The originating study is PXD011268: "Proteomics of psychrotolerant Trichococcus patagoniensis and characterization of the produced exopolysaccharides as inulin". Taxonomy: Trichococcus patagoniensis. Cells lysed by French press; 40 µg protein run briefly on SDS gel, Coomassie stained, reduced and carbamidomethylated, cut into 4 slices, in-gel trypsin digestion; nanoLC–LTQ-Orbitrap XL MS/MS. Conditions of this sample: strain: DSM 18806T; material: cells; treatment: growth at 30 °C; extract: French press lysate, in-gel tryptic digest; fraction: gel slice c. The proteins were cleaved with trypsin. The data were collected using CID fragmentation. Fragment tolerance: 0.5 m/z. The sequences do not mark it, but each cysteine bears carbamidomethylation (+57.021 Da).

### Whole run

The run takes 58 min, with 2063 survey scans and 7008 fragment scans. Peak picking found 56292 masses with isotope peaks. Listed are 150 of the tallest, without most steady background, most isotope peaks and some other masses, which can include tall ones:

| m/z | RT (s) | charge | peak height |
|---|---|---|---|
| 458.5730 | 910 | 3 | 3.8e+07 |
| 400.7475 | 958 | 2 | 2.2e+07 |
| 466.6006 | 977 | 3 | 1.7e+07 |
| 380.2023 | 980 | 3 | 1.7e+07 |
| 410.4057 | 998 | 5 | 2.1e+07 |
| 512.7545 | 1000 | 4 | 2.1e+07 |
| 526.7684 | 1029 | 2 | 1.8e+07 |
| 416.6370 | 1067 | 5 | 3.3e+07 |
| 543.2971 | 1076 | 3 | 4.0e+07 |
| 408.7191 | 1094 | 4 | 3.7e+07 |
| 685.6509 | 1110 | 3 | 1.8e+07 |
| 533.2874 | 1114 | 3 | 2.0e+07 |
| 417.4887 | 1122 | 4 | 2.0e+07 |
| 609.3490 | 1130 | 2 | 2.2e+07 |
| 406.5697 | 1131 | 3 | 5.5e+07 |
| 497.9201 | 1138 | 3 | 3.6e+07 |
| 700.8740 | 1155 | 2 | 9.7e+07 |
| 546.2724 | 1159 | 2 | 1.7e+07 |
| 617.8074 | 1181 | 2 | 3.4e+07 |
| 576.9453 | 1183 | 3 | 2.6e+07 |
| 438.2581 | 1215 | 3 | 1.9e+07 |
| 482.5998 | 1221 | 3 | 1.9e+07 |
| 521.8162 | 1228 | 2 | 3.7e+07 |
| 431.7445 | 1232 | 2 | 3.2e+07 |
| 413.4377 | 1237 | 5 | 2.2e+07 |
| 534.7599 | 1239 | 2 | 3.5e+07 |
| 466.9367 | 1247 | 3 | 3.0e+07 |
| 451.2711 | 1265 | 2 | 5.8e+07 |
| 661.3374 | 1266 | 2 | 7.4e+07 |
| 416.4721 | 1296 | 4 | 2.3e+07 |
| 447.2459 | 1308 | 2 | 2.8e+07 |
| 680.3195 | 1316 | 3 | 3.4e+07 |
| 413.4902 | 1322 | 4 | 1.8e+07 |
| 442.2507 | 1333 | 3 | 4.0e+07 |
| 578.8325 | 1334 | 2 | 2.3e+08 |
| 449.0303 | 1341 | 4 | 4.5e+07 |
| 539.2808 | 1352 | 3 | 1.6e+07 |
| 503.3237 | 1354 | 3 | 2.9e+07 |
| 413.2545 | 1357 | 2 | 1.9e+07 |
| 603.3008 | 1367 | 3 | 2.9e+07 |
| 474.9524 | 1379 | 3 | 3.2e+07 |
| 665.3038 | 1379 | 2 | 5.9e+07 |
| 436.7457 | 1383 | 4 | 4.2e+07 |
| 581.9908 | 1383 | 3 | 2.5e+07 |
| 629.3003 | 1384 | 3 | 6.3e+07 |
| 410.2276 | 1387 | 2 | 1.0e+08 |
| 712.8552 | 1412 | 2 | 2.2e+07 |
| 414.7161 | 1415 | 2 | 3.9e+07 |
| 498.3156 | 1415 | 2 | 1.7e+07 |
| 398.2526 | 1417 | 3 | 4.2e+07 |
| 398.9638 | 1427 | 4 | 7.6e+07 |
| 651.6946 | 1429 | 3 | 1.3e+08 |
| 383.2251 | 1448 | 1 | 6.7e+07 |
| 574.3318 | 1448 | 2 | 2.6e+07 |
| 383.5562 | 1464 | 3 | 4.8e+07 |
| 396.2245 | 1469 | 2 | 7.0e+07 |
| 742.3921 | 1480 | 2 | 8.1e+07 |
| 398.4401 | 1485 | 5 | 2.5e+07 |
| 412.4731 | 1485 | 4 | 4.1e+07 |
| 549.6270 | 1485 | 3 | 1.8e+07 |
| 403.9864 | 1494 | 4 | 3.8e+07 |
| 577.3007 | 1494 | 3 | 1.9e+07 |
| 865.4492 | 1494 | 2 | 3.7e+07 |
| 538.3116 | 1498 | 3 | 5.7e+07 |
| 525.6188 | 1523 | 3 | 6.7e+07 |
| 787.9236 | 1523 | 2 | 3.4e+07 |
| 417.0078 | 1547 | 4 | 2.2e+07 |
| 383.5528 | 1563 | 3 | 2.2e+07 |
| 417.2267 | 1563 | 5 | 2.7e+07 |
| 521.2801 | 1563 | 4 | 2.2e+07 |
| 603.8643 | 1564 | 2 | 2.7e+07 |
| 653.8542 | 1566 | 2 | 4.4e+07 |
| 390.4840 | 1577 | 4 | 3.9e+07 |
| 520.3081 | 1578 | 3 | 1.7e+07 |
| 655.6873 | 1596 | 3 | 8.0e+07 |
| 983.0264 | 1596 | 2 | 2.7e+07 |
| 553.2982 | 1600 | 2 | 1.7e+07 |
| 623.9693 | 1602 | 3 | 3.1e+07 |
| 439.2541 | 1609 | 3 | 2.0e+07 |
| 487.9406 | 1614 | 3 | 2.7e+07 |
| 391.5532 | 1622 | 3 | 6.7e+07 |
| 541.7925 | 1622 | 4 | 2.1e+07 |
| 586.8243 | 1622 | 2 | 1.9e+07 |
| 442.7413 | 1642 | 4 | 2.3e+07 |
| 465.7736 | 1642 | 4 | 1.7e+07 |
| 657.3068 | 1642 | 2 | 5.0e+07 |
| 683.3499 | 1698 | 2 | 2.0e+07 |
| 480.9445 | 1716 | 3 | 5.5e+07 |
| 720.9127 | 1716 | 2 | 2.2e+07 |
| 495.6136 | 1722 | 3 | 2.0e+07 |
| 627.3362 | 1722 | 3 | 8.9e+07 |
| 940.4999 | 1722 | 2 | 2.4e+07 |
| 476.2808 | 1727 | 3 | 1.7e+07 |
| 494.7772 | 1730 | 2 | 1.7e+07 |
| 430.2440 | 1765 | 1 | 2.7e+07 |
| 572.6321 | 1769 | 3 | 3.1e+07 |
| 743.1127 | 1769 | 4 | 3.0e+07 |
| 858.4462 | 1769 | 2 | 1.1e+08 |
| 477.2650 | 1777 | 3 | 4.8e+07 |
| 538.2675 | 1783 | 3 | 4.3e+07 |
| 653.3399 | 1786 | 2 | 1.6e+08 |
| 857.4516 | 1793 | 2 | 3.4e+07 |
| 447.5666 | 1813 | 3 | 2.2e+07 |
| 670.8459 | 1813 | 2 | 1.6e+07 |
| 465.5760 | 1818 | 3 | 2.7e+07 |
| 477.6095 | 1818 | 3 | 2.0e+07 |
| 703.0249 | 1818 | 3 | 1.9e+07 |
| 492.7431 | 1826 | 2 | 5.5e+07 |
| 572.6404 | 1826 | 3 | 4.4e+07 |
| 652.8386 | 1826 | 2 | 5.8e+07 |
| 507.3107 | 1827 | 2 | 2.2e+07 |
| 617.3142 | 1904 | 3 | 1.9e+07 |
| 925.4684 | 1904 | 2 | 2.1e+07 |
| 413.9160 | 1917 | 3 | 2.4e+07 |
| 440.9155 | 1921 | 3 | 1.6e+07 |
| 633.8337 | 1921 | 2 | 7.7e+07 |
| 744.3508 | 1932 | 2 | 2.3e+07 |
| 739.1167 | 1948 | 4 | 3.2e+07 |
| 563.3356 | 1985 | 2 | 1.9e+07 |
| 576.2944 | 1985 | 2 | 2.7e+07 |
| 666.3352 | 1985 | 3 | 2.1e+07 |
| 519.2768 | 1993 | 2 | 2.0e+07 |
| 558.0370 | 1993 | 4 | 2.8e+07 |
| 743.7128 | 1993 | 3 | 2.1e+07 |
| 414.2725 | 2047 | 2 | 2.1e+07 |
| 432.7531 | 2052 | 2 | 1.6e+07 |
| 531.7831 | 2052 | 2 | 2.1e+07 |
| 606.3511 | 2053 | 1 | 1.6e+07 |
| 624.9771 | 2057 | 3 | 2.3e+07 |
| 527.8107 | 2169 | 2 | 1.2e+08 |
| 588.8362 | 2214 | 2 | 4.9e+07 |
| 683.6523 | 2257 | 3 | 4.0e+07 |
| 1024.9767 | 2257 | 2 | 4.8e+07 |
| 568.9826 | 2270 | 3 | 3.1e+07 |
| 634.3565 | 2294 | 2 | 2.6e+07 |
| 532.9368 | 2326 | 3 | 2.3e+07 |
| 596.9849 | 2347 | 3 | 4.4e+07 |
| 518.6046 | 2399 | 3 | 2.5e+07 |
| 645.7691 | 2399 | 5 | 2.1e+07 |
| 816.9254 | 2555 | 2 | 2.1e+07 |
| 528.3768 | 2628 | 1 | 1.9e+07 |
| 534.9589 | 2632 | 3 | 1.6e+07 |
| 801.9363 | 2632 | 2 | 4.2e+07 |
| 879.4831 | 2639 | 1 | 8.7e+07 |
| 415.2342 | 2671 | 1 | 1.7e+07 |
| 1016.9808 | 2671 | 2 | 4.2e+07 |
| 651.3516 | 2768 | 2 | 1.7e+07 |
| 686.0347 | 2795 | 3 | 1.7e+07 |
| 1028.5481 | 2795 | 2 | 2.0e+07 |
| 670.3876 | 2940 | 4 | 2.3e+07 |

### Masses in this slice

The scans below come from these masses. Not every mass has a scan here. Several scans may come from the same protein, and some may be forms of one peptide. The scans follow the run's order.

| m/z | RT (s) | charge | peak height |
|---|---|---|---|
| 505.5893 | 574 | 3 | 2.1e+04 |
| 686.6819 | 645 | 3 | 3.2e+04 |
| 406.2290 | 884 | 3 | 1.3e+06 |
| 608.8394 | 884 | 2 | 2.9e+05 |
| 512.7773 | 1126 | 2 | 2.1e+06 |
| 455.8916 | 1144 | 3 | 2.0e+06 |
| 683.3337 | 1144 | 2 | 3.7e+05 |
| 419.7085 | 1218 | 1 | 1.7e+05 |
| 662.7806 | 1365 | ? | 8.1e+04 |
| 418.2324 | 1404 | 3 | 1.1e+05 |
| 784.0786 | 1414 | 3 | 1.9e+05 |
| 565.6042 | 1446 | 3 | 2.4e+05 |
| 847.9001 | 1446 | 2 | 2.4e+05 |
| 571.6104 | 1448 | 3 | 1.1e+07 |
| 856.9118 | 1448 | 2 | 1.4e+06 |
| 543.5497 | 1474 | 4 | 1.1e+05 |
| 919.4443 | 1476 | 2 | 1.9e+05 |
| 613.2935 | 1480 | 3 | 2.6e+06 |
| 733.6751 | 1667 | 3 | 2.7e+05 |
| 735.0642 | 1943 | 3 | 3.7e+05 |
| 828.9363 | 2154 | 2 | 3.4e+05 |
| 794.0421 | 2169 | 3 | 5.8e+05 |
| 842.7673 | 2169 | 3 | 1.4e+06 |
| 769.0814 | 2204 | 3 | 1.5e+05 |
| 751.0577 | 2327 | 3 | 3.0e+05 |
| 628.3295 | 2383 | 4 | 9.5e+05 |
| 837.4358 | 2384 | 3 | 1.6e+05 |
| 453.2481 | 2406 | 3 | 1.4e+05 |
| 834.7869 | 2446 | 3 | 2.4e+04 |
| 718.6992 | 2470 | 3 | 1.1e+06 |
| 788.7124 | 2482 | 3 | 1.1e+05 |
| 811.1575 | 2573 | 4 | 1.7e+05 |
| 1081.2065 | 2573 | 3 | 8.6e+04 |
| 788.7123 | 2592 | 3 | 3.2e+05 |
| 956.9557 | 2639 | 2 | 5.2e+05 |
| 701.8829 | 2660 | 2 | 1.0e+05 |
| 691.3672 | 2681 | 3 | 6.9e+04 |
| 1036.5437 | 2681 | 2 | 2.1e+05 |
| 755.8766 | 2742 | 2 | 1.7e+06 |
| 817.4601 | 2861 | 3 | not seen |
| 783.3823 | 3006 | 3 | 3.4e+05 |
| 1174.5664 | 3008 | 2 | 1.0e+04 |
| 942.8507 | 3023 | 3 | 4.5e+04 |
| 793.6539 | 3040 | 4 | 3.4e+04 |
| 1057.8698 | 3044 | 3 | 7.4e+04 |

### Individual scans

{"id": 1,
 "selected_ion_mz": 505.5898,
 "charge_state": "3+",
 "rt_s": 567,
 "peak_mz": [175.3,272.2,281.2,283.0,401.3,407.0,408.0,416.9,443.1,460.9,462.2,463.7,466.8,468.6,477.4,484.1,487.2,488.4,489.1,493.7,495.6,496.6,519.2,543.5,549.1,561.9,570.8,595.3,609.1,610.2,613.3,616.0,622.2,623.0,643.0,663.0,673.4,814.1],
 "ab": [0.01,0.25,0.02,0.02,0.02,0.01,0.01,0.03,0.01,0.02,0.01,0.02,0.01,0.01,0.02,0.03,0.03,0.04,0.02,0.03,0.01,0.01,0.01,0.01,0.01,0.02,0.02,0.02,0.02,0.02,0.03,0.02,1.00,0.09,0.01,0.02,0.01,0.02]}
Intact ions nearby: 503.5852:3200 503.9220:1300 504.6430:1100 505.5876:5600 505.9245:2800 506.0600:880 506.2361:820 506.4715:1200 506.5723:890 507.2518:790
Peak identities: 272.2 y2, 487.2 y8++, 613.3 b10-H2O++, 622.2 b10++
Proposed peptide: RQEEKTDQIDPR
How sure: 90%
Competing matches: none

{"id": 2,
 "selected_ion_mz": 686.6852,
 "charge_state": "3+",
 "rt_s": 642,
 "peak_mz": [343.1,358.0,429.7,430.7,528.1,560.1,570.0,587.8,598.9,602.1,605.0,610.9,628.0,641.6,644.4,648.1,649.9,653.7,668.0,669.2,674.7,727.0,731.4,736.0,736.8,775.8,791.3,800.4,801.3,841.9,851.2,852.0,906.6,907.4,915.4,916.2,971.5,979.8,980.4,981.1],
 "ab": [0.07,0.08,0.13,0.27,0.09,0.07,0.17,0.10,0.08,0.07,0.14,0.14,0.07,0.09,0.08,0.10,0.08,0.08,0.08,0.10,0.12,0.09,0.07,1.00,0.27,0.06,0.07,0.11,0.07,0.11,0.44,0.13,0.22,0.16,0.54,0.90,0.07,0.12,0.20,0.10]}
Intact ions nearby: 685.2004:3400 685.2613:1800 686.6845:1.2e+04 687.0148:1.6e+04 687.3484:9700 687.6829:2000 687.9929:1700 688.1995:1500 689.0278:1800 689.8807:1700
Peak identities: 343.1 b6++, 358.0 b3, 602.1 y13++, 610.9 y19+++, 644.4 y7, 731.4 y8, 736.0 y16++, 736.8 b15++, 800.4 y17++, 851.2 y18++, 906.6 y19-H2O++, 915.4 y19++, 980.4 y20++
Proposed peptide: VEETEPGIKGDTASGGSKPAK
How sure: 90%
Competing matches: none

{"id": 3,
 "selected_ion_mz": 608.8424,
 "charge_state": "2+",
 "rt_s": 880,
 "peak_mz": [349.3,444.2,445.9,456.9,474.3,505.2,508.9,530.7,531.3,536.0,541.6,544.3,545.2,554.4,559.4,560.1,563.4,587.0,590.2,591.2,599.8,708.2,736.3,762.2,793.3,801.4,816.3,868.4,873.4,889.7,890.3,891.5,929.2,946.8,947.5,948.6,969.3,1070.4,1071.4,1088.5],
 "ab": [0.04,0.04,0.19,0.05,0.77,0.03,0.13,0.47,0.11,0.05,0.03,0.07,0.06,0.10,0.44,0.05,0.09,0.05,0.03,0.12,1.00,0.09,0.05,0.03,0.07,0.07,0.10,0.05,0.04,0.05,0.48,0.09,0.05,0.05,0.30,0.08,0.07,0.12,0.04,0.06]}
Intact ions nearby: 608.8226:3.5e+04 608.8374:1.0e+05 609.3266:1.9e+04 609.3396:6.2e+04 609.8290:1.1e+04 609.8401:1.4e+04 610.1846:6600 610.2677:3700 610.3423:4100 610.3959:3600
Peak identities: 445.9 y8++, 474.3 y9++, 508.9 y4, 530.7 y10++, 559.4 y11++, 590.2 y5-H2O, 591.2 b7-H2O or y5-NH3, 599.8 precursor-H2O++, 708.2 b8, 736.3 y6, 793.3 y7, 868.4 b9, 873.4 y8-NH3, 890.3 y8, 891.5 y8 13C, 929.2 y9-H2O, 947.5 y9, 948.6 y9 13C, 969.3 b10, 1070.4 b11, 1071.4 b11 13C
Proposed peptide: VGIGPGKVCTTK
How sure: 99%
Competing matches: none

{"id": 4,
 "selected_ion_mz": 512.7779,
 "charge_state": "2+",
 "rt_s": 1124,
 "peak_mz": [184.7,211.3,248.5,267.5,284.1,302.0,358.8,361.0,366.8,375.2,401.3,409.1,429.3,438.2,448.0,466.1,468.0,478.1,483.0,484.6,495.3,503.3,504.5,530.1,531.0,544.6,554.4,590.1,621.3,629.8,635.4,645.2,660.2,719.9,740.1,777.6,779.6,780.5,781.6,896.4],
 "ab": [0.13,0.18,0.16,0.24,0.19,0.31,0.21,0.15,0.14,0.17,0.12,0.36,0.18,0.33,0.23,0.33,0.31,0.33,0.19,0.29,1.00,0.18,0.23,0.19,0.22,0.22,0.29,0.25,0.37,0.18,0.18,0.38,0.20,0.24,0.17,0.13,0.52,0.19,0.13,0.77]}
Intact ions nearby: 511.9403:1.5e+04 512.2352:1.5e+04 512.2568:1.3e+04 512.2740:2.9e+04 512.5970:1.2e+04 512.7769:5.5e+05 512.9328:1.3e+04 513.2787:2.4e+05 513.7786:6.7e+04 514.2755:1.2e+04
Peak identities: 621.3 y5, 896.4 y7
Proposed peptide: KCDYVLVK
How sure: 90%
Competing matches: none

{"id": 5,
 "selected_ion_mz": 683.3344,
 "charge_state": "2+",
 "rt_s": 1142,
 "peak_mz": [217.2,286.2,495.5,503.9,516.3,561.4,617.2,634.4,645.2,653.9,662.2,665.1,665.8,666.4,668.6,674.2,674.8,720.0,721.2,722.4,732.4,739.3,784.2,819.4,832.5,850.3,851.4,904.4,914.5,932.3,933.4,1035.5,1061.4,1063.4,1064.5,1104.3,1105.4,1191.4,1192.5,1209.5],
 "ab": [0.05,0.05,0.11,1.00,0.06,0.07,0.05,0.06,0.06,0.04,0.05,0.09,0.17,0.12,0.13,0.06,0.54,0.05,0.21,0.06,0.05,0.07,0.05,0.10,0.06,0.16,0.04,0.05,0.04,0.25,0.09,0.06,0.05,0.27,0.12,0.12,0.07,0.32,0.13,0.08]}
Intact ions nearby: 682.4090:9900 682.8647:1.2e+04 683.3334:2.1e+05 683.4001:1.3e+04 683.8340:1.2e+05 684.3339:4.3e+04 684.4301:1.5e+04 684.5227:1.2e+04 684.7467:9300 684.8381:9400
Peak identities: 217.2 a2, 503.9 y8++, 516.3 b4, 561.4 y9++, 634.4 y5, 645.2 b5, 674.2 precursor-H2O++, 721.2 y6, 722.4 y6 13C, 732.4 b6, 819.4 b7, 832.5 y7-H2O, 850.3 y7, 851.4 y7 13C, 904.4 a8, 914.5 b8-H2O, 932.3 b8, 933.4 b8 13C, 1035.5 a9, 1063.4 b9, 1064.5 b9 13C, 1104.3 y9-NH3, 1105.4 y9-NH3 13C, 1191.4 b10, 1192.5 b10 13C
Proposed peptide: MIDRESSLMQR
How sure: 99%
Competing matches: none

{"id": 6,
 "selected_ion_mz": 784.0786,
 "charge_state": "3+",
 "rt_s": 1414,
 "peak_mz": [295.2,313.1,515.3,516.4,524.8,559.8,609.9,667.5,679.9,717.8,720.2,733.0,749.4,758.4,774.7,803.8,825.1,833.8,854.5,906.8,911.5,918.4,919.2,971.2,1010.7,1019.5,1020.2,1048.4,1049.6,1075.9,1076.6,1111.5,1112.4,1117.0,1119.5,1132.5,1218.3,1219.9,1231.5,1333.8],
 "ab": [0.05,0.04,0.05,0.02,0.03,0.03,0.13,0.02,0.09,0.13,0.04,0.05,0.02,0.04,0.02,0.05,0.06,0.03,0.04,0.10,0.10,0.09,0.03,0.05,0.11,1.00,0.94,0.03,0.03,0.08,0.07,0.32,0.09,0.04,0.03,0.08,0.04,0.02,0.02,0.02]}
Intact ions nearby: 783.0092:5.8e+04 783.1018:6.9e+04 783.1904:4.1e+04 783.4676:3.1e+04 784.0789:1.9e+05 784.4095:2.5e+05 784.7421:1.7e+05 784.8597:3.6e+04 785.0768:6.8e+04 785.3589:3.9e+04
Peak identities: 295.2 b3-H2O, 313.1 b3, 515.3 y4, 524.8 y9++, 609.9 y11++, 667.5 y12++, 679.9 y18+++, 717.8 y19+++, 774.7 y14++, 825.1 y15++, 854.5 y7, 906.8 y16++, 911.5 y8, 918.4 b17++, 971.2 y17++, 1010.7 y18-H2O++, 1019.5 y18++, 1048.4 y9, 1075.9 y19++, 1111.5 y20++, 1119.5 y10, 1132.5 b10, 1231.5 b11, 1333.8 y12
Proposed peptide: KAIPEYTTIDVAHGHSDQVIR
How sure: 99%
Competing matches: none

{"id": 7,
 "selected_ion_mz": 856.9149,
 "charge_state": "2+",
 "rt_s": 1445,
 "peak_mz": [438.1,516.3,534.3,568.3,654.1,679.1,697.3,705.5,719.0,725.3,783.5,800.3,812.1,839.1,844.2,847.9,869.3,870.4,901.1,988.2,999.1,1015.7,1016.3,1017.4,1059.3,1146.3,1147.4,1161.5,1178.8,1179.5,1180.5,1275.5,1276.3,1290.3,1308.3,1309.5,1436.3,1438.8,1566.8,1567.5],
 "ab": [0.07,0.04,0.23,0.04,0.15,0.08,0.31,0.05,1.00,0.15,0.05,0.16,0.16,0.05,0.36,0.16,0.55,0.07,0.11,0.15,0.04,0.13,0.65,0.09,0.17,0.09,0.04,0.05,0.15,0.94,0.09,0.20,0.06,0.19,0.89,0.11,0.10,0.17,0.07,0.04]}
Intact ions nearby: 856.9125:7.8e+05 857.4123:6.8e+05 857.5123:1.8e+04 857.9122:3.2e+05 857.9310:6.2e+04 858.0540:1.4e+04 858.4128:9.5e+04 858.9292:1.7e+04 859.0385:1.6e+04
Peak identities: 438.1 y3, 516.3 b4-H2O, 534.3 b4, 654.1 y5, 679.1 b5-H2O, 697.3 b5, 719.0 y12++, 725.3 y6, 800.3 y13++, 812.1 y7, 844.2 b6, 847.9 precursor-H2O++, 869.3 y8, 870.4 y8 13C, 901.1 b7, 988.2 b8, 999.1 y9-NH3, 1016.3 y9, 1017.4 y9 13C, 1059.3 b9, 1146.3 b10, 1147.4 b10 13C, 1161.5 y10-H2O, 1179.5 y10, 1180.5 y10 13C, 1275.5 b11, 1276.3 b11 13C, 1290.3 y11-H2O, 1308.3 y11, 1309.5 y11 13C, 1436.3 y12
Proposed peptide: LYKEYFGSASEYQK
How sure: 99%
Competing matches: none

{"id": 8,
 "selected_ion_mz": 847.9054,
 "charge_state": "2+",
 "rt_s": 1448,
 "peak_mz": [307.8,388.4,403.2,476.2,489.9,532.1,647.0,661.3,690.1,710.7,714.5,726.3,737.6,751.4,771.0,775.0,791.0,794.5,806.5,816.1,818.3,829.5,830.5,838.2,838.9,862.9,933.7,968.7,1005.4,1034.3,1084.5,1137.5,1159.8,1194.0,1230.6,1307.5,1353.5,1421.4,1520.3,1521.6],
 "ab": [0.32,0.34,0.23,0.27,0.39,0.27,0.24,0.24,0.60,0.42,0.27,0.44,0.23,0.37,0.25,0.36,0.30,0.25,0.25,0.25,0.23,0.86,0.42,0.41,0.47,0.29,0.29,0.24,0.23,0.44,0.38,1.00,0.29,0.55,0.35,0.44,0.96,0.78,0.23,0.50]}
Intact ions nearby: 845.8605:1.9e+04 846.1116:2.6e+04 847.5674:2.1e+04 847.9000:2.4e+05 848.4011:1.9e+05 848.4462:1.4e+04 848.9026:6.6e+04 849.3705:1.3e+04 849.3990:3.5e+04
Peak identities: 388.4 y3, 791.0 y13++, 838.9 precursor-H2O++, 1137.5 y9, 1307.5 b11, 1353.5 y11, 1421.4 b12
Proposed peptide: NQVSETEYNELNVR
How sure: 99%
Competing matches: none

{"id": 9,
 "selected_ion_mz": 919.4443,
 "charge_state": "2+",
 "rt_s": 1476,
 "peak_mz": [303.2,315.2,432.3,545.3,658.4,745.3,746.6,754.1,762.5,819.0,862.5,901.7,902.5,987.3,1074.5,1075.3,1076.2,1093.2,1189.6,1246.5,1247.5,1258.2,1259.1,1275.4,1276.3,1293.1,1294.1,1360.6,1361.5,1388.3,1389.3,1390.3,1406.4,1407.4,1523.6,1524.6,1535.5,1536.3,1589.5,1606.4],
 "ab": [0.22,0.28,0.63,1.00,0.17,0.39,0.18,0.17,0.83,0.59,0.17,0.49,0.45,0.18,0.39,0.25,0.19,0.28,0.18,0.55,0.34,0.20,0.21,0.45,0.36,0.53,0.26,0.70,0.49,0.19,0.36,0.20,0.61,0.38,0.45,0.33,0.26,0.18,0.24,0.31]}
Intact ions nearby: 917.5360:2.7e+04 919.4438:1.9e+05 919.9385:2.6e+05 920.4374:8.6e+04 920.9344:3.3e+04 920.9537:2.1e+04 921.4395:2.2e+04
Peak identities: 303.2 y3, 315.2 b3, 432.3 y4, 545.3 y5, 658.4 y6, 745.3 y7, 762.5 y14++, 819.0 y15++, 862.5 y16++, 987.3 y9, 1074.5 y10, 1093.2 b10, 1189.6 y11, 1246.5 y12, 1247.5 y12 13C, 1360.6 y13, 1361.5 y13 13C, 1406.4 b13, 1407.4 b13 13C, 1523.6 y14, 1524.6 y14 13C, 1535.5 b14, 1536.3 b14 13C, 1589.5 b15-NH3, 1606.4 b15
Proposed peptide: NSIYNGDSNQSIIEAGR
How sure: 99%
Competing matches: none

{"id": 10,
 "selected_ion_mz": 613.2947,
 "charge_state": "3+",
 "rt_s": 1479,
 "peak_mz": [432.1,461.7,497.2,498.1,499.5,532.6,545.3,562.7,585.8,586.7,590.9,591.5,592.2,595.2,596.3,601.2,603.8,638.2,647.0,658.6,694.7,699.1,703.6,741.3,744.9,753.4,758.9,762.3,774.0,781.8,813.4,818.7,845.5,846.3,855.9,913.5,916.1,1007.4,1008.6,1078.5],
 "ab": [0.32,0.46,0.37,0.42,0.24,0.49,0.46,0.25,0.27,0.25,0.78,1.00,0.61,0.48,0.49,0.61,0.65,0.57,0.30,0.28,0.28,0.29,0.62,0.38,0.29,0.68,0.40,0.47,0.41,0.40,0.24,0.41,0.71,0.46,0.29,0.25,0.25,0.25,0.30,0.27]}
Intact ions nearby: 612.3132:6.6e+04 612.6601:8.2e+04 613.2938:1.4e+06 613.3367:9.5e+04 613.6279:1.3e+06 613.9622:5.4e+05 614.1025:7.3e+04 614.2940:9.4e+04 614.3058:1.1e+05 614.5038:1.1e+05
The same neutral mass as scan 9, at another charge and at about the same time. Shared peaks include scan 9's y4, y5, y14++ and y15++.
Peak identities: 432.1 y4, 545.3 y5, 590.9 b11++, 592.2 b5, 595.2 y11++, 694.7 b13-H2O++, 703.6 b13++, 762.3 y14++, 818.7 y15++
Proposed peptide: NSIYNGDSNQSIIEAGR
How sure: 90%
Competing matches: none

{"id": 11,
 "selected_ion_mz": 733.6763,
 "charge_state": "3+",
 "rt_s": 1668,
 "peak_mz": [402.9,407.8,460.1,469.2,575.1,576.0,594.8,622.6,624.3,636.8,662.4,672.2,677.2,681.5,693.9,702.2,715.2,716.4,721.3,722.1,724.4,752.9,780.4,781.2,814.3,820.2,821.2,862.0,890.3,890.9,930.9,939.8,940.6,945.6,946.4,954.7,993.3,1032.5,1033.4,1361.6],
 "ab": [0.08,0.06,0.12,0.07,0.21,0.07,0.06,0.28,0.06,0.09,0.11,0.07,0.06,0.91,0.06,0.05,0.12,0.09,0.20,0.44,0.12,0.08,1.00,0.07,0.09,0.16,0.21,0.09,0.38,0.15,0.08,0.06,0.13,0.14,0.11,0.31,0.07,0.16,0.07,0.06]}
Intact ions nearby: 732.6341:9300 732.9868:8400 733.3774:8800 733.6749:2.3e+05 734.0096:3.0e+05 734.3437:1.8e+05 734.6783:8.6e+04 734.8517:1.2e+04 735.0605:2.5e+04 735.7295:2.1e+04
Peak identities: 407.8 y7++, 460.1 b4-NH3, 575.1 y15+++ or y10++, 636.8 y17+++, 677.2 y6, 681.5 y12++, 721.3 b6-H2O, 722.1 y13-H2O++, 752.9 b13-H2O++, 780.4 y14++, 814.3 y7, 862.0 y15++, 890.3 y16++, 939.8 b17-H2O++, 945.6 y17-H2O++, 954.7 y17++, 1032.5 b9-H2O, 1033.4 b9-H2O 13C, 1361.6 y12
Proposed peptide: QYQGYVVPDSFTHGTSEQR
How sure: 90%
Competing matches: none

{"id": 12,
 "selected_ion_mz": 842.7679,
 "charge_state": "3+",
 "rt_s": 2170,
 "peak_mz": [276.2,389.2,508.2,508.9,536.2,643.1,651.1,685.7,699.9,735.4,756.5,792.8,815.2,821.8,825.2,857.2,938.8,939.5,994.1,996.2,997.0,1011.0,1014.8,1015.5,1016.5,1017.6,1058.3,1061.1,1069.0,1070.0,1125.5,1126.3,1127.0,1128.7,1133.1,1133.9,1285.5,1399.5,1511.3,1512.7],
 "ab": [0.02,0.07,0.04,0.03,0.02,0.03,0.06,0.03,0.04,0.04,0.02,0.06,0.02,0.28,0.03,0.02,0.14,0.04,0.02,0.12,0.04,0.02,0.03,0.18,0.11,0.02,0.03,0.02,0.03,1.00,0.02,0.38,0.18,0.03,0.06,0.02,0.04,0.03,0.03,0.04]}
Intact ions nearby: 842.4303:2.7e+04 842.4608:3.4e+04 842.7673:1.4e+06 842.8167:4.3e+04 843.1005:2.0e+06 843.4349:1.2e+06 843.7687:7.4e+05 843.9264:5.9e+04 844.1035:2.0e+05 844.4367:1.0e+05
Peak identities: 276.2 b2, 389.2 b3, 536.2 b4, 651.1 b5, 685.7 y12++, 699.9 b11++, 756.5 b12++, 857.2 y15++, 938.8 y16++, 996.2 y17++, 1015.5 y9, 1016.5 y9 13C, 1058.3 b8, 1070.0 y18++, 1126.3 y19++, 1128.7 y10, 1133.1 b19++, 1285.5 b10
Proposed peptide: M[Oxidation]KIFDYEDVQLIPNKSVVESR
How sure: 99%
Competing matches: none

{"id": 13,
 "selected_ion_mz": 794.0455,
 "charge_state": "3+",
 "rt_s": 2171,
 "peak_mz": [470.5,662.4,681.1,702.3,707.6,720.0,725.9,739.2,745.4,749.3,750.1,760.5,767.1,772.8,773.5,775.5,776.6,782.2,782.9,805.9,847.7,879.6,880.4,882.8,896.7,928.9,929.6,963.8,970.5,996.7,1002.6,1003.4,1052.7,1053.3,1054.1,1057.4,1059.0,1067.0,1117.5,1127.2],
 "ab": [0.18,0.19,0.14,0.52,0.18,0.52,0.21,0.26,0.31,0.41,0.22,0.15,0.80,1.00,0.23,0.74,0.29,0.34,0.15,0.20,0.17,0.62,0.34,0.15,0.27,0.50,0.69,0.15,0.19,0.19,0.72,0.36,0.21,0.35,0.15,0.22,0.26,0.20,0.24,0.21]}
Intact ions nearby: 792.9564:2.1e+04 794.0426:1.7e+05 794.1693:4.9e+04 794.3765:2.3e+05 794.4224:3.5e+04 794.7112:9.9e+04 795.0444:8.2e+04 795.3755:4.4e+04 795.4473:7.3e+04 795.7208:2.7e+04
Peak identities: 745.4 y22+++, 749.3 y15++, 805.9 y16++, 879.6 y17++, 928.9 y18++, 1002.6 y19++ or b20++, 1053.3 y20++, 1067.0 b21++, 1117.5 b22++ or y22++
Proposed peptide: FGATM[Oxidation]VM[Oxidation]IGSLLAGHDESPGETK
How sure: 90%
Competing matches: none

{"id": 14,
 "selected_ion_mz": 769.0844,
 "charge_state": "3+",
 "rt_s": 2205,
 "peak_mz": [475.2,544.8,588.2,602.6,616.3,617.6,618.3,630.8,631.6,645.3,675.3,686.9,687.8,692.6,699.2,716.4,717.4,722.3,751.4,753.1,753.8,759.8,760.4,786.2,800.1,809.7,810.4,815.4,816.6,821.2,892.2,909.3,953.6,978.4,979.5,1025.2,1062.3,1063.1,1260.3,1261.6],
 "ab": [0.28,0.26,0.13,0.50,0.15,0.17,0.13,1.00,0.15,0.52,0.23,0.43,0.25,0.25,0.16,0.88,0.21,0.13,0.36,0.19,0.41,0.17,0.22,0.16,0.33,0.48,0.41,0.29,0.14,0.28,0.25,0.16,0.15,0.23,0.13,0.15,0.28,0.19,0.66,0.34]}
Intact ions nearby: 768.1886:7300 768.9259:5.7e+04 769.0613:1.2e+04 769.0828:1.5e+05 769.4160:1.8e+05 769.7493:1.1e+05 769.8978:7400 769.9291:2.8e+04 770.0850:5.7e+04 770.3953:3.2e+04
Peak identities: 617.6 b12++, 675.3 b13++, 686.9 y6, 687.8 y6 13C, 699.2 y13++, 753.8 b15++, 800.1 y7, 809.7 b16++, 892.2 b9-NH3 or y17++, 909.3 b9
Proposed peptide: KVGHTGTLDPEVDGVLPICIGK
How sure: 50%
Competing matches: none

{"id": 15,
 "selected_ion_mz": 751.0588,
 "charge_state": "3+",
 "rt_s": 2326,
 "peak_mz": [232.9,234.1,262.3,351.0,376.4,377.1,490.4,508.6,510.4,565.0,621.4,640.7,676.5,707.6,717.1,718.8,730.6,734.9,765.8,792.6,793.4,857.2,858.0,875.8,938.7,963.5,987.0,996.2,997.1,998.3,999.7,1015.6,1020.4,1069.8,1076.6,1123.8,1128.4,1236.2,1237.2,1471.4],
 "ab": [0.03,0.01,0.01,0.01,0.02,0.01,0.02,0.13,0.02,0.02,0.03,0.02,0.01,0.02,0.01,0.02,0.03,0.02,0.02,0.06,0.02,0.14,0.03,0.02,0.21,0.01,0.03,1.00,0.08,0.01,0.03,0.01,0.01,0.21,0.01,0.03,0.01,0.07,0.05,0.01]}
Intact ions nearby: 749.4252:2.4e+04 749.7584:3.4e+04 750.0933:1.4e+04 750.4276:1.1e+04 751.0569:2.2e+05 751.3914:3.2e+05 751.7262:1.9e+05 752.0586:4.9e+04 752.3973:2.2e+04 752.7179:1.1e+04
Against scan 12, the neutral mass is about 275.13 Da lighter. The peaks in common include scan 12's y15++, y16++, y17++ and y18++.
Peak identities: 490.4 y4, 508.6 y9++, 565.0 y10++, 621.4 y11++, 792.6 y14++, 857.2 y15++, 938.7 y16++, 996.2 y17++, 1069.8 y18++, 1123.8 b9
Proposed peptide: IFDYEDVQLIPNKSVVESR
How sure: 99%
Competing matches: none

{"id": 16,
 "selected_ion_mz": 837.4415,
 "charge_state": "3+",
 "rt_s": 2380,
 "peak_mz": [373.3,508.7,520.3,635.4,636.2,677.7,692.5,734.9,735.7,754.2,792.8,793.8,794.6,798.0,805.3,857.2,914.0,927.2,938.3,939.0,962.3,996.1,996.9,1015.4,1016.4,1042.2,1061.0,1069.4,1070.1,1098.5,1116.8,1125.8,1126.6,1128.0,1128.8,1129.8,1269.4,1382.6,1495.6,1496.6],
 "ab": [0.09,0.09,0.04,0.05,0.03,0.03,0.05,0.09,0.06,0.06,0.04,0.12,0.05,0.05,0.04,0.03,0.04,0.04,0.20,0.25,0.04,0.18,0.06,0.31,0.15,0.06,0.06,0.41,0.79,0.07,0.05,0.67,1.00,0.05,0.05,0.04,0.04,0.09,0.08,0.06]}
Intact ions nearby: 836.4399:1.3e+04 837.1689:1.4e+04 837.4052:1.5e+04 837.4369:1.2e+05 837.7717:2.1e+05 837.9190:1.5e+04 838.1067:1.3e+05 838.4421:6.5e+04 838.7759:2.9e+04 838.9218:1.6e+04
Relative to scan 12, this peptide measures about 15.98 Da lighter. Shared peaks include that scan's y9, y15++, y16++ and y17++. Shifted by that mass: scan 12's b3 to 373.3, b4 to 520.3, b10 to 1269.4.
Peak identities: 373.3 b3, 508.7 y9++, 520.3 b4, 734.9 y13++, 793.8 y20+++, 857.2 y15++, 927.2 b7, 938.3 y16++, 996.1 y17++, 1015.4 y9, 1016.4 y9 13C, 1069.4 y18++, 1269.4 b10, 1382.6 b11, 1495.6 b12, 1496.6 b12 13C
Proposed peptide: MKIFDYEDVQLIPNKSVVESR
How sure: 99%
Competing matches: none

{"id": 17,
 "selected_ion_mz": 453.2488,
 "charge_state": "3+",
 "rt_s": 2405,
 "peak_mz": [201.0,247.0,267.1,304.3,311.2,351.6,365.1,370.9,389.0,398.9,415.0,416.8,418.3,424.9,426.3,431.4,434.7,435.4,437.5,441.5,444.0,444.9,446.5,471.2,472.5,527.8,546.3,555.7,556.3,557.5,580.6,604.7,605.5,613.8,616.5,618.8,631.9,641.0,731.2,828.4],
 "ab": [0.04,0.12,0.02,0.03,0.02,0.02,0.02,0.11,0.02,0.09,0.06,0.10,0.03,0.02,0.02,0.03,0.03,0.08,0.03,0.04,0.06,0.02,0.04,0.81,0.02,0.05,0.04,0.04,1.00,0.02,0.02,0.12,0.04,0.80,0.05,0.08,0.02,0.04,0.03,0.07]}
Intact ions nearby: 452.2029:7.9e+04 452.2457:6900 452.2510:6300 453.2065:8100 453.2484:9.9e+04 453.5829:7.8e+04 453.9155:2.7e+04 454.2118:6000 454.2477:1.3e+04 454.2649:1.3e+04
Peak identities: 247.0 b2, 370.9 b7++, 416.8 b4, 471.2 y7++, 556.3 y9++, 604.7 y10-H2O++, 613.8 y10++, 828.4 y6
Proposed peptide: MDGILPLWKER
How sure: 99%
Competing matches: none

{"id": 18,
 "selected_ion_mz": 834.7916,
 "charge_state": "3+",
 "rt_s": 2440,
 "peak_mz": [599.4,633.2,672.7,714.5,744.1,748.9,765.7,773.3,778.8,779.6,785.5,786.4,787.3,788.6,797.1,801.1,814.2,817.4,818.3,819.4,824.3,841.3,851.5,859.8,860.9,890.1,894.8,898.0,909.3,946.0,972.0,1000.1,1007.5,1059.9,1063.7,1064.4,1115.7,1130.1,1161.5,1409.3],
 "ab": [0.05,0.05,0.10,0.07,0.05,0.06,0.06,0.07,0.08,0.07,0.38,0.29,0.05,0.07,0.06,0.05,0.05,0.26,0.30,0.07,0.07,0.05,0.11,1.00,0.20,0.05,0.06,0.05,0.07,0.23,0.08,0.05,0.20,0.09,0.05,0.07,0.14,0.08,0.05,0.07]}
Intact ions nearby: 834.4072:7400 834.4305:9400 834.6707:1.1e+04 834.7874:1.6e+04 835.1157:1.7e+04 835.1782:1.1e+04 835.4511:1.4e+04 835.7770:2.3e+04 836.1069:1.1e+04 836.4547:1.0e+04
Peak identities: 778.8 b14++, 785.5 b7, 859.8 y15++, 1007.5 y18++, 1063.7 y19++
Proposed peptide: TFKLPVVPANM[Oxidation]QTILDEELAEK
How sure: 85%
Competing matches: none

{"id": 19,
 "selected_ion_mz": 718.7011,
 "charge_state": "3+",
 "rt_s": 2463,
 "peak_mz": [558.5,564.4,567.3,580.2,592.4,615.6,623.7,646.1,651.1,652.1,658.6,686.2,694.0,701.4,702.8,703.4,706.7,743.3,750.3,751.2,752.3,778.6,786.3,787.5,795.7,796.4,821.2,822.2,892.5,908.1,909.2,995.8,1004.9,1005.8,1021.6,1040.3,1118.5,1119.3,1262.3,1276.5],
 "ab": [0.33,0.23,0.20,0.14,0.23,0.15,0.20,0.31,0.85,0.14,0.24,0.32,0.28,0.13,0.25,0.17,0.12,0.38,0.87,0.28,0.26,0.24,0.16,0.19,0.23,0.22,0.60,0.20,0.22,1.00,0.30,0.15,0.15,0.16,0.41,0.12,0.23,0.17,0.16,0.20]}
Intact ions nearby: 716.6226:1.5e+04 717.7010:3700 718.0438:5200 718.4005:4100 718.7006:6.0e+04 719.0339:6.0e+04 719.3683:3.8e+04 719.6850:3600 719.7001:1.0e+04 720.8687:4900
Peak identities: 564.4 y4, 567.3 b11++, 623.7 b12++, 651.1 y5, 652.1 y5 13C, 694.0 b14-H2O++, 702.8 b14++, 743.3 b15-H2O++, 750.3 y6, 751.2 y6 13C, 821.2 y7, 822.2 y7 13C, 908.1 y8, 909.2 y8 13C, 1004.9 b19++
Proposed peptide: IKTGFGTGGWQLSAVSWCAK
How sure: 90%
Competing matches: none

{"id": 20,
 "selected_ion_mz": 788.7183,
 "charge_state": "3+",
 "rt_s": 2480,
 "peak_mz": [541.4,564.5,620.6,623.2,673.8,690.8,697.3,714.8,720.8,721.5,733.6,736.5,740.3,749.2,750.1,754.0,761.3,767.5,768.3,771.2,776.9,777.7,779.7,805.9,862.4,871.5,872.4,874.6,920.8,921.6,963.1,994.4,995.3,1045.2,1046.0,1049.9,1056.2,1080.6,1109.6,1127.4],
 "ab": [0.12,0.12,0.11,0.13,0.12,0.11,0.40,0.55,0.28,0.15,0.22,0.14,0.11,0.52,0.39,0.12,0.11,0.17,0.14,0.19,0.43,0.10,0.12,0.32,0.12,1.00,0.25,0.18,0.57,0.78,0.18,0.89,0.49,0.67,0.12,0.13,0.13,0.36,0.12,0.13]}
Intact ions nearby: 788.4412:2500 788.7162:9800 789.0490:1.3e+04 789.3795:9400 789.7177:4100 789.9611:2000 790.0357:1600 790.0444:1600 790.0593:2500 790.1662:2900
Against scan 13, this peptide measures about 15.98 Da lighter. Recurring here: scan 13's y15++ and y16++. Moved by the same mass, divided by the ion's charge: scan 13's y17++ to 871.5, y18++ to 920.8, y20++ to 1045.2.
Peak identities: 564.5 y11++, 623.2 b6, 697.3 y20+++, 720.8 y14++ or y21+++, 749.2 y15++, 805.9 y16++, 862.4 y8, 871.5 y17++, 920.8 y18++, 994.4 b20++ or y19++, 1045.2 y20++, 1049.9 b21-H2O++, 1056.2 y10, 1080.6 y21++, 1127.4 y11
Proposed peptide: FGATM[Oxidation]VMIGSLLAGHDESPGETK
How sure: 98%
Competing matches: none

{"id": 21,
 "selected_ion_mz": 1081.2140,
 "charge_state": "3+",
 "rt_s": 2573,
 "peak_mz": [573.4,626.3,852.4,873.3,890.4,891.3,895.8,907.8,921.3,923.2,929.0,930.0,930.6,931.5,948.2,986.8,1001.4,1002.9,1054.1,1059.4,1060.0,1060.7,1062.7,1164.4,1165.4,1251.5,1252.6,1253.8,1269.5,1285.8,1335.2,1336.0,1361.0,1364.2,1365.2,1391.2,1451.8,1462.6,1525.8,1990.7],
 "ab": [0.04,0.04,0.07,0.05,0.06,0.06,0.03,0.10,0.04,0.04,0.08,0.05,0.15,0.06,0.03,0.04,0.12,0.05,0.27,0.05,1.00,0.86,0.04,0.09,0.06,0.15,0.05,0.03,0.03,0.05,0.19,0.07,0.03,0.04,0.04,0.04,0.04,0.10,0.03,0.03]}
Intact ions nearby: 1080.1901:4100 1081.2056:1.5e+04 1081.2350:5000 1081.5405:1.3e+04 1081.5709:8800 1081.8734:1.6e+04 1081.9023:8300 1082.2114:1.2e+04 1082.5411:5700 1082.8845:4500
Peak identities: 573.4 y5, 852.4 b15++, 873.3 y8, 895.8 b16++, 929.0 y25+++, 930.6 y9 or b17-H2O++, 948.2 y18++, 986.8 b18-H2O++, 1001.4 y10, 1164.4 y11, 1165.4 y11 13C, 1251.5 y12, 1252.6 y12 13C, 1285.8 y23++, 1335.2 b25++, 1451.8 y14, 1462.6 b13, 1990.7 b18
Proposed peptide: GTIADTLNEM[Oxidation]REDLQSSISYAGGKDITAIR
How sure: 90%
Competing matches: none

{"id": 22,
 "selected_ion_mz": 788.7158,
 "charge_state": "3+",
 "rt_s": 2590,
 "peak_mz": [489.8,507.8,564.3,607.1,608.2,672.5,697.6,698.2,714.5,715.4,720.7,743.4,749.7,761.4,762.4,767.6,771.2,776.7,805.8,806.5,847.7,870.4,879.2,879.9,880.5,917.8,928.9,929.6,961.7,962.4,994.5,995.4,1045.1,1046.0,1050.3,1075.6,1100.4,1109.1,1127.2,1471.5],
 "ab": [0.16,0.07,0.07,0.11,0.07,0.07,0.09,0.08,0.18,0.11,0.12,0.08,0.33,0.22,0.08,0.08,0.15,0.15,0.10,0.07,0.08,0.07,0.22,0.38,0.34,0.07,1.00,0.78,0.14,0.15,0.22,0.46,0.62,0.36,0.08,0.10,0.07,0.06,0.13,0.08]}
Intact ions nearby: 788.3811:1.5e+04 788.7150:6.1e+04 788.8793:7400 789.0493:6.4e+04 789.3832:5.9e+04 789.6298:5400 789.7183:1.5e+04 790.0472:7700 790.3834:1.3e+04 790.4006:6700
The same precursor as scan 20, but 2 min later. A modification may sit on another residue here, which would move the fragments between the two sites. The peaks in common include scan 20's y11++, y16++ and y20++.
Peak identities: 564.3 y11++, 607.1 b6, 720.7 y14++ or y21+++, 749.7 y15++, 805.8 y16++, 870.4 y17-H2O++, 879.9 y17++, 917.8 b18++, 928.9 y18++, 994.5 y19++ or b20++, 1045.1 y20++, 1050.3 b21-H2O++, 1109.1 y22++
Proposed peptide: FGATMVM[Oxidation]IGSLLAGHDESPGETK
How sure: 90%
Competing matches: none

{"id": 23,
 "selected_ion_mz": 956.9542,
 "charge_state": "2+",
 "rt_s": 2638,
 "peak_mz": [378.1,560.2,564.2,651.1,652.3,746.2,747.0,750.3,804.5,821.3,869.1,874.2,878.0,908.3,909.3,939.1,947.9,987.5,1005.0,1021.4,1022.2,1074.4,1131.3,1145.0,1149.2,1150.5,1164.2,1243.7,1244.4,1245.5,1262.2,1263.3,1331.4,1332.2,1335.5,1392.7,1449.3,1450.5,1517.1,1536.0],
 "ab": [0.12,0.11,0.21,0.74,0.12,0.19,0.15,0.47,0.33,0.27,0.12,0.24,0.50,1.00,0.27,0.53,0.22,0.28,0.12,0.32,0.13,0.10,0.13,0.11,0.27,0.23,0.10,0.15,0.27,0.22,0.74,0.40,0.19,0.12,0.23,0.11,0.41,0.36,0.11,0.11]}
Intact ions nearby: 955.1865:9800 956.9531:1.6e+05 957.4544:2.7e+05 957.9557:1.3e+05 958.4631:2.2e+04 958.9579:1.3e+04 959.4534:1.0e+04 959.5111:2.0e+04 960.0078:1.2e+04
Relative to scan 19, this peptide measures about 241.19 Da lighter. Shared peaks include that scan's y4, y5, y6, y7 and y8.
Peak identities: 378.1 y3, 560.2 b7-H2O, 564.2 y4, 651.1 y5, 652.3 y5 13C, 746.2 b8-H2O, 750.3 y6, 804.5 y15++, 821.3 y7, 874.2 b9-H2O, 878.0 y16++, 908.3 y8, 909.3 y8 13C, 947.9 precursor-H2O++, 987.5 b10-H2O, 1021.4 y9, 1022.2 y9 13C, 1074.4 b11-H2O, 1131.3 y10-H2O, 1149.2 y10, 1244.4 b13-H2O, 1262.2 b13, 1263.3 b13 13C, 1331.4 b14-H2O, 1335.5 y11, 1392.7 y12, 1449.3 y13, 1450.5 y13 13C
Proposed peptide: TGFGTGGWQLSAVSWCAK
How sure: 99%
Competing matches: none

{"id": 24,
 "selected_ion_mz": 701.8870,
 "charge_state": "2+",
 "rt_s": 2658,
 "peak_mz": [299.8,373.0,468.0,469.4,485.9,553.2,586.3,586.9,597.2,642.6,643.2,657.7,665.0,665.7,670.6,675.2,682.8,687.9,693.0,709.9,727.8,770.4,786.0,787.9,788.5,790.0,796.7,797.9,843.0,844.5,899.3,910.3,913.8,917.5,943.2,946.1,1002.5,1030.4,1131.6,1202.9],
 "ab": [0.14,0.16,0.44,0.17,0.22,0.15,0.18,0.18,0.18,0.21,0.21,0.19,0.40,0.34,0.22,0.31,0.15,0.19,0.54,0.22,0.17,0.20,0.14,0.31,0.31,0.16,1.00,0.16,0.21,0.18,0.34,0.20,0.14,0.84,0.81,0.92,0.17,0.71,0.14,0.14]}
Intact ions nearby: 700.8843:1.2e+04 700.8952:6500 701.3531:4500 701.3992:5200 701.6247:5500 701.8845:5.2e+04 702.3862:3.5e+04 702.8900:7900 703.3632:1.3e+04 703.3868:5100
Peak identities: 373.0 b4, 597.2 b6-H2O, 675.2 y6, 693.0 precursor-H2O++, 770.4 y7-H2O, 788.5 y7, 917.5 y8, 1030.4 y9, 1131.6 y10
Proposed peptide: TGLTIEIDGGLWK
How sure: 99%
Competing matches: none

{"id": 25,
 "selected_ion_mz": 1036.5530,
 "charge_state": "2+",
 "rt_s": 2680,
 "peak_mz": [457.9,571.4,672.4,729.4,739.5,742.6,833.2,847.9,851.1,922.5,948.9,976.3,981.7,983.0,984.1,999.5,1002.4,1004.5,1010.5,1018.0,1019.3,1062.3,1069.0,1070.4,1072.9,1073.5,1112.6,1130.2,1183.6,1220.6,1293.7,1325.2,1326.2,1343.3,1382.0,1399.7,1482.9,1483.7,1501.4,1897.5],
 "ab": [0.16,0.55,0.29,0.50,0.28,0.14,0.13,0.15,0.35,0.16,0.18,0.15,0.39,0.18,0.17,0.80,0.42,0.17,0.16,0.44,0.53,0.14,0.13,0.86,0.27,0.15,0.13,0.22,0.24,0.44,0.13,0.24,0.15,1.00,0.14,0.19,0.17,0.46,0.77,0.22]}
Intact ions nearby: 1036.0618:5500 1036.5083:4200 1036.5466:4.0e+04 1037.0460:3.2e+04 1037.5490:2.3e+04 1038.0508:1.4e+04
Peak identities: 571.4 y5, 672.4 y6, 729.4 y7, 847.9 y17-H2O++, 922.5 y18++, 999.5 y10, 1002.4 b9, 1070.4 y11, 1073.5 b10, 1112.6 b11-H2O, 1183.6 y12, 1483.7 b15-H2O, 1501.4 b15
Proposed peptide: EVMPATFLIAGNVGTPEAVR
How sure: 90%
Competing matches: none

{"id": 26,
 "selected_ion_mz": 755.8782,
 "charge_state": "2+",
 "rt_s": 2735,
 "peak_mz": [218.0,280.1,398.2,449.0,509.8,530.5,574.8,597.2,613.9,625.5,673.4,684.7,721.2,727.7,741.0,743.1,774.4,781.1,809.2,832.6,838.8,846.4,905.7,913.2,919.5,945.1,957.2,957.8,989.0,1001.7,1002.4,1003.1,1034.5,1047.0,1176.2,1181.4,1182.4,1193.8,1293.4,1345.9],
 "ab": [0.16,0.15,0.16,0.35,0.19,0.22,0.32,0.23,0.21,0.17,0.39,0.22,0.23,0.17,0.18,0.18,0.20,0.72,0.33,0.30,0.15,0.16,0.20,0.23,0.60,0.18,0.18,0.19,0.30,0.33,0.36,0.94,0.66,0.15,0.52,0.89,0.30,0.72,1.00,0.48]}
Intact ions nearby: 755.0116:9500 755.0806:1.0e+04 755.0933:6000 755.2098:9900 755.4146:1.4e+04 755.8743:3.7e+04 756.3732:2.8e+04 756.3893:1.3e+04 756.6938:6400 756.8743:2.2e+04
Peak identities: 218.0 y2, 673.4 y6, 721.2 b6-H2O, 919.5 y8, 1034.5 y9, 1181.4 y10, 1182.4 y10 13C, 1293.4 b11
Proposed peptide: EAEFDFVNELVAK
How sure: 90%
Competing matches: none

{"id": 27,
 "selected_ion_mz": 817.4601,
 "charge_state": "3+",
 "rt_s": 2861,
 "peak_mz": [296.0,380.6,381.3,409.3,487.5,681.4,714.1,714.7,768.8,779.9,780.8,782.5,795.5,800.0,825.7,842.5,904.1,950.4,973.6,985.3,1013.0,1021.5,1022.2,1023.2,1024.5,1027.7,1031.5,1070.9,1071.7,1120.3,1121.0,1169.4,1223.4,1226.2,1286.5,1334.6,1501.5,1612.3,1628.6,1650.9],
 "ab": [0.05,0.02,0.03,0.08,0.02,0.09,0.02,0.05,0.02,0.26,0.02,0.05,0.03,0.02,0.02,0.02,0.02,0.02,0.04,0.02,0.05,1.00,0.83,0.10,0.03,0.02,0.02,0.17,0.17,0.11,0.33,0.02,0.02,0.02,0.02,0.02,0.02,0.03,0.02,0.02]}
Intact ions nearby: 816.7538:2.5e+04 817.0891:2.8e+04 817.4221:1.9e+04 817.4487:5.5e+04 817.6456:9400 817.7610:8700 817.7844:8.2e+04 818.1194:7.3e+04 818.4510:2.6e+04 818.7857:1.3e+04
Peak identities: 381.3 a4, 409.3 b4, 681.4 y18+++, 714.7 y19+++, 779.9 y21+++, 782.5 y7-H2O, 1021.5 y18++, 1070.9 y19++, 1121.0 y20++, 1169.4 y21++, 1286.5 y11, 1650.9 b15
Proposed peptide: LPVVPANMQTILDEELAEKLAR
How sure: 90%
Competing matches: none

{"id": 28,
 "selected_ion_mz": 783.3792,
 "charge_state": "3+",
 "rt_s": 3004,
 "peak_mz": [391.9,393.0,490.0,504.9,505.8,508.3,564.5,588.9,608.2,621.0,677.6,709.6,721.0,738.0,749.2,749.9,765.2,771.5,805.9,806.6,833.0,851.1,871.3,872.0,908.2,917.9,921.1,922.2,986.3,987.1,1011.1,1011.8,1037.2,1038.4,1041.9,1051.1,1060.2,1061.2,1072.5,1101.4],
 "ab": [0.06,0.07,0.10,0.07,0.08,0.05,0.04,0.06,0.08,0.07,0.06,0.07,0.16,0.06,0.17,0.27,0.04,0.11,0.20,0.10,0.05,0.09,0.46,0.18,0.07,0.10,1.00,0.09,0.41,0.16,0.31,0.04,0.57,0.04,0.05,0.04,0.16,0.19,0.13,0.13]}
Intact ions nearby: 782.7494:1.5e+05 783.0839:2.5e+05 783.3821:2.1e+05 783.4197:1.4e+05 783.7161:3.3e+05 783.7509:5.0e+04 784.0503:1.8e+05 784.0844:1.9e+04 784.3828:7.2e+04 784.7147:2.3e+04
Against scan 22, the neutral mass is about 16.01 Da lighter. Shared peaks include scan 22's y11++, y15++ and y16++. Shifted by that mass, divided by the ion's charge: that scan's y18++ to 921.1, y20++ to 1037.2.
Peak identities: 508.3 b5, 564.5 y11++, 621.0 y12++, 677.6 y13++, 721.0 y14++, 749.9 y15++, 805.9 y16++, 871.3 y17++, 921.1 y18++, 986.3 y19++ or b20++, 1037.2 y20++, 1051.1 b21++, 1072.5 y21++, 1101.4 y22++ or b22++
Proposed peptide: FGATMVMIGSLLAGHDESPGETK
How sure: 99%
Competing matches: none

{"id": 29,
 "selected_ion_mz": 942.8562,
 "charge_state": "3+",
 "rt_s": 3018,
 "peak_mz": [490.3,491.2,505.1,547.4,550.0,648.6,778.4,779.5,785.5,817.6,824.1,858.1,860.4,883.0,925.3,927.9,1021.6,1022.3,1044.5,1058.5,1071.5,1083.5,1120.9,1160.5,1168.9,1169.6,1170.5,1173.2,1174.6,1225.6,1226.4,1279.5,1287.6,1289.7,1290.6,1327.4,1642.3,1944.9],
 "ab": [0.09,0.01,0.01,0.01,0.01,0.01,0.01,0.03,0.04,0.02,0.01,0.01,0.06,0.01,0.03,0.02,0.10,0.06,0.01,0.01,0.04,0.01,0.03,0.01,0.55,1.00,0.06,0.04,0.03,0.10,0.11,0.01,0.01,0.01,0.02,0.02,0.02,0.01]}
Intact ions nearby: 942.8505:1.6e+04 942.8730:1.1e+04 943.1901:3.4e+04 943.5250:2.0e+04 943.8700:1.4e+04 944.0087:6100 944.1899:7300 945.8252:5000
Against scan 27, this peptide measures about 376.19 Da heavier. Recurring here: that scan's y18++, y20++ and y21++. Shifted by that mass: scan 27's b4 to 785.5 (b7 here).
Peak identities: 490.3 b4, 491.2 b4 13C, 785.5 b7, 860.4 y23+++, 1021.6 y18++, 1071.5 y19++, 1120.9 y20++, 1169.6 y21++, 1225.6 y22++ or b22-H2O++, 1944.9 y17
Proposed peptide: TFKLPVVPANMQTILDEELAEKLAR
How sure: 90%
Competing matches: none

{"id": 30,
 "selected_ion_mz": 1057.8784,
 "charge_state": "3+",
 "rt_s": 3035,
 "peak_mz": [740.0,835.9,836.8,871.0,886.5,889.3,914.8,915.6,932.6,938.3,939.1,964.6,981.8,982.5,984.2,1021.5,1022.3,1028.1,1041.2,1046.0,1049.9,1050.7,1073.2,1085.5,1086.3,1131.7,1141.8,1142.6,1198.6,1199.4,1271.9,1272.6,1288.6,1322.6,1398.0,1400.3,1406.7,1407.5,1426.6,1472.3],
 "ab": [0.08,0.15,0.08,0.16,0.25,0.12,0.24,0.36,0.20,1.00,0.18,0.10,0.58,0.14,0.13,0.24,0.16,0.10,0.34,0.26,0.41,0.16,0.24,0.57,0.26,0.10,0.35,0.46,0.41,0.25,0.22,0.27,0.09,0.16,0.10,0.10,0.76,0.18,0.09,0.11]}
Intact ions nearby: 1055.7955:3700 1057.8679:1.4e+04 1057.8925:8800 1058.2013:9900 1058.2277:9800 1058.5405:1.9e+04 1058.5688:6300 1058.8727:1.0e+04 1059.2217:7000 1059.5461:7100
Peak identities: 835.9 y16++, 886.5 y17++, 889.3 b8, 914.8 y18++, 938.3 y28+++, 964.6 y19++, 981.8 y29+++, 1021.5 y20++, 1049.9 y21++, 1085.5 y22++, 1142.6 y23++, 1198.6 y24++, 1272.6 y25++, 1322.6 y26++, 1406.7 y28++, 1472.3 y29++
Proposed peptide: EVMPATFLIAGNVGTPEAVRELENAGADATK
How sure: 90%
Competing matches: none

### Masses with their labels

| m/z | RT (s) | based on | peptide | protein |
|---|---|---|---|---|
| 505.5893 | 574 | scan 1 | RQEEKTDQIDPR | Nucleic acid-binding protein (A0A2T5IR17) |
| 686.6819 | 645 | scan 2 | VEETEPGIKGDTASGGSKPAK | efp |
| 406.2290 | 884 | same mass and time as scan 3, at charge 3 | VGIGPGKVCTTK | guaC |
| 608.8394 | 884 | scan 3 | VGIGPGKVCTTK | guaC |
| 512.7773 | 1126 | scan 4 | KCDYVLVK | guaC |
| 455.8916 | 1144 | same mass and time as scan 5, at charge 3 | MIDRESSLMQR | Nucleic acid-binding protein (A0A2T5IR17) |
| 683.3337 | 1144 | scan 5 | MIDRESSLMQR | Nucleic acid-binding protein (A0A2T5IR17) |
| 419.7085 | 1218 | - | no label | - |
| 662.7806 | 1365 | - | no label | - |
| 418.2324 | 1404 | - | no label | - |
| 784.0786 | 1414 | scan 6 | KAIPEYTTIDVAHGHSDQVIR | guaC |
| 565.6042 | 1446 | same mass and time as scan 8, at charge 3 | NQVSETEYNELNVR | Metalloprotease (A0A2T5IM26) |
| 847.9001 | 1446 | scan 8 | NQVSETEYNELNVR | Metalloprotease (A0A2T5IM26) |
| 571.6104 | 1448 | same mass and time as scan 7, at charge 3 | LYKEYFGSASEYQK | guaC |
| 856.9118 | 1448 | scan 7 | LYKEYFGSASEYQK | guaC |
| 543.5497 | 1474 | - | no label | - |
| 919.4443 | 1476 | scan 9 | NSIYNGDSNQSIIEAGR | guaC |
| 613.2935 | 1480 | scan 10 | NSIYNGDSNQSIIEAGR | guaC |
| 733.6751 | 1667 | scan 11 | QYQGYVVPDSFTHGTSEQR | Metalloprotease (A0A2T5IM26) |
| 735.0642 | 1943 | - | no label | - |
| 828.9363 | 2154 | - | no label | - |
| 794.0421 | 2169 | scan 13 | FGATM[Oxidation]VM[Oxidation]IGSLLAGHDESPGETK | guaC |
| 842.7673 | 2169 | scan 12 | M[Oxidation]KIFDYEDVQLIPNKSVVESR | guaC |
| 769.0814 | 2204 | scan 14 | KVGHTGTLDPEVDGVLPICIGK (only a guess) | truB, if the peptide is right |
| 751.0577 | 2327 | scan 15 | IFDYEDVQLIPNKSVVESR | guaC |
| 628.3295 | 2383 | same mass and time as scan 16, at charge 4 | MKIFDYEDVQLIPNKSVVESR | guaC |
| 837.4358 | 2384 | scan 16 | MKIFDYEDVQLIPNKSVVESR | guaC |
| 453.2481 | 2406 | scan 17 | MDGILPLWKER | truB |
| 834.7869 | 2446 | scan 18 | TFKLPVVPANM[Oxidation]QTILDEELAEK | guaC |
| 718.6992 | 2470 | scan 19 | IKTGFGTGGWQLSAVSWCAK | guaC |
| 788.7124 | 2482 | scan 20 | FGATM[Oxidation]VMIGSLLAGHDESPGETK | guaC |
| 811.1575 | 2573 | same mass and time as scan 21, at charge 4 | GTIADTLNEM[Oxidation]REDLQSSISYAGGKDITAIR | guaC |
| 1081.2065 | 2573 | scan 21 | GTIADTLNEM[Oxidation]REDLQSSISYAGGKDITAIR | guaC |
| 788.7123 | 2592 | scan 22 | FGATMVM[Oxidation]IGSLLAGHDESPGETK | guaC |
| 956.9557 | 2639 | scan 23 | TGFGTGGWQLSAVSWCAK | guaC |
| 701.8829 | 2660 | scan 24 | TGLTIEIDGGLWK | efp |
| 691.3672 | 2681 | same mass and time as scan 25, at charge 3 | EVMPATFLIAGNVGTPEAVR | guaC |
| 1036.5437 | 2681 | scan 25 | EVMPATFLIAGNVGTPEAVR | guaC |
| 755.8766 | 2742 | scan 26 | EAEFDFVNELVAK | guaC |
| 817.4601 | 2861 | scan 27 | LPVVPANMQTILDEELAEKLAR | guaC |
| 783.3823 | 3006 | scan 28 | FGATMVMIGSLLAGHDESPGETK | guaC |
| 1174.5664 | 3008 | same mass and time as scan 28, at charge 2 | FGATMVMIGSLLAGHDESPGETK | guaC |
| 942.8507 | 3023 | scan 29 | TFKLPVVPANMQTILDEELAEKLAR | guaC |
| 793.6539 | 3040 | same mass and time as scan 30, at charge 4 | EVMPATFLIAGNVGTPEAVRELENAGADATK | guaC |
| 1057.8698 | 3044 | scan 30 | EVMPATFLIAGNVGTPEAVRELENAGADATK | guaC |

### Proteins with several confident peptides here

- Scans 1 and 5: 2 peptides of Nucleic acid-binding protein (C8U37_101108, A0A2T5IR17). These scans cover residues 40-50 and 178-189 of its 204 residues.
- Scans 2 and 24: 2 peptides of Elongation factor P (efp, A0A2T5IKH2). These scans cover residues 9-21 and 133-153 of its 185 residues.
- Scans 3, 4, 6, 7, 9, 10, 12, 13, 15, 16, 18, 19, 20, 21, 22, 23, 25, 26, 27, 28, 29 and 30: 17 peptides of GMP reductase (guaC, A0A2T5IK28). These scans cover residues 1-21, 34-58, 95-128, 135-197, 221-243, 249-262 and 279-333 of its 343 residues.
- Scans 8 and 11: 2 peptides of Metalloprotease (C8U37_1062, A0A2T5IM26). These scans cover residues 191-204 and 249-267 of its 293 residues.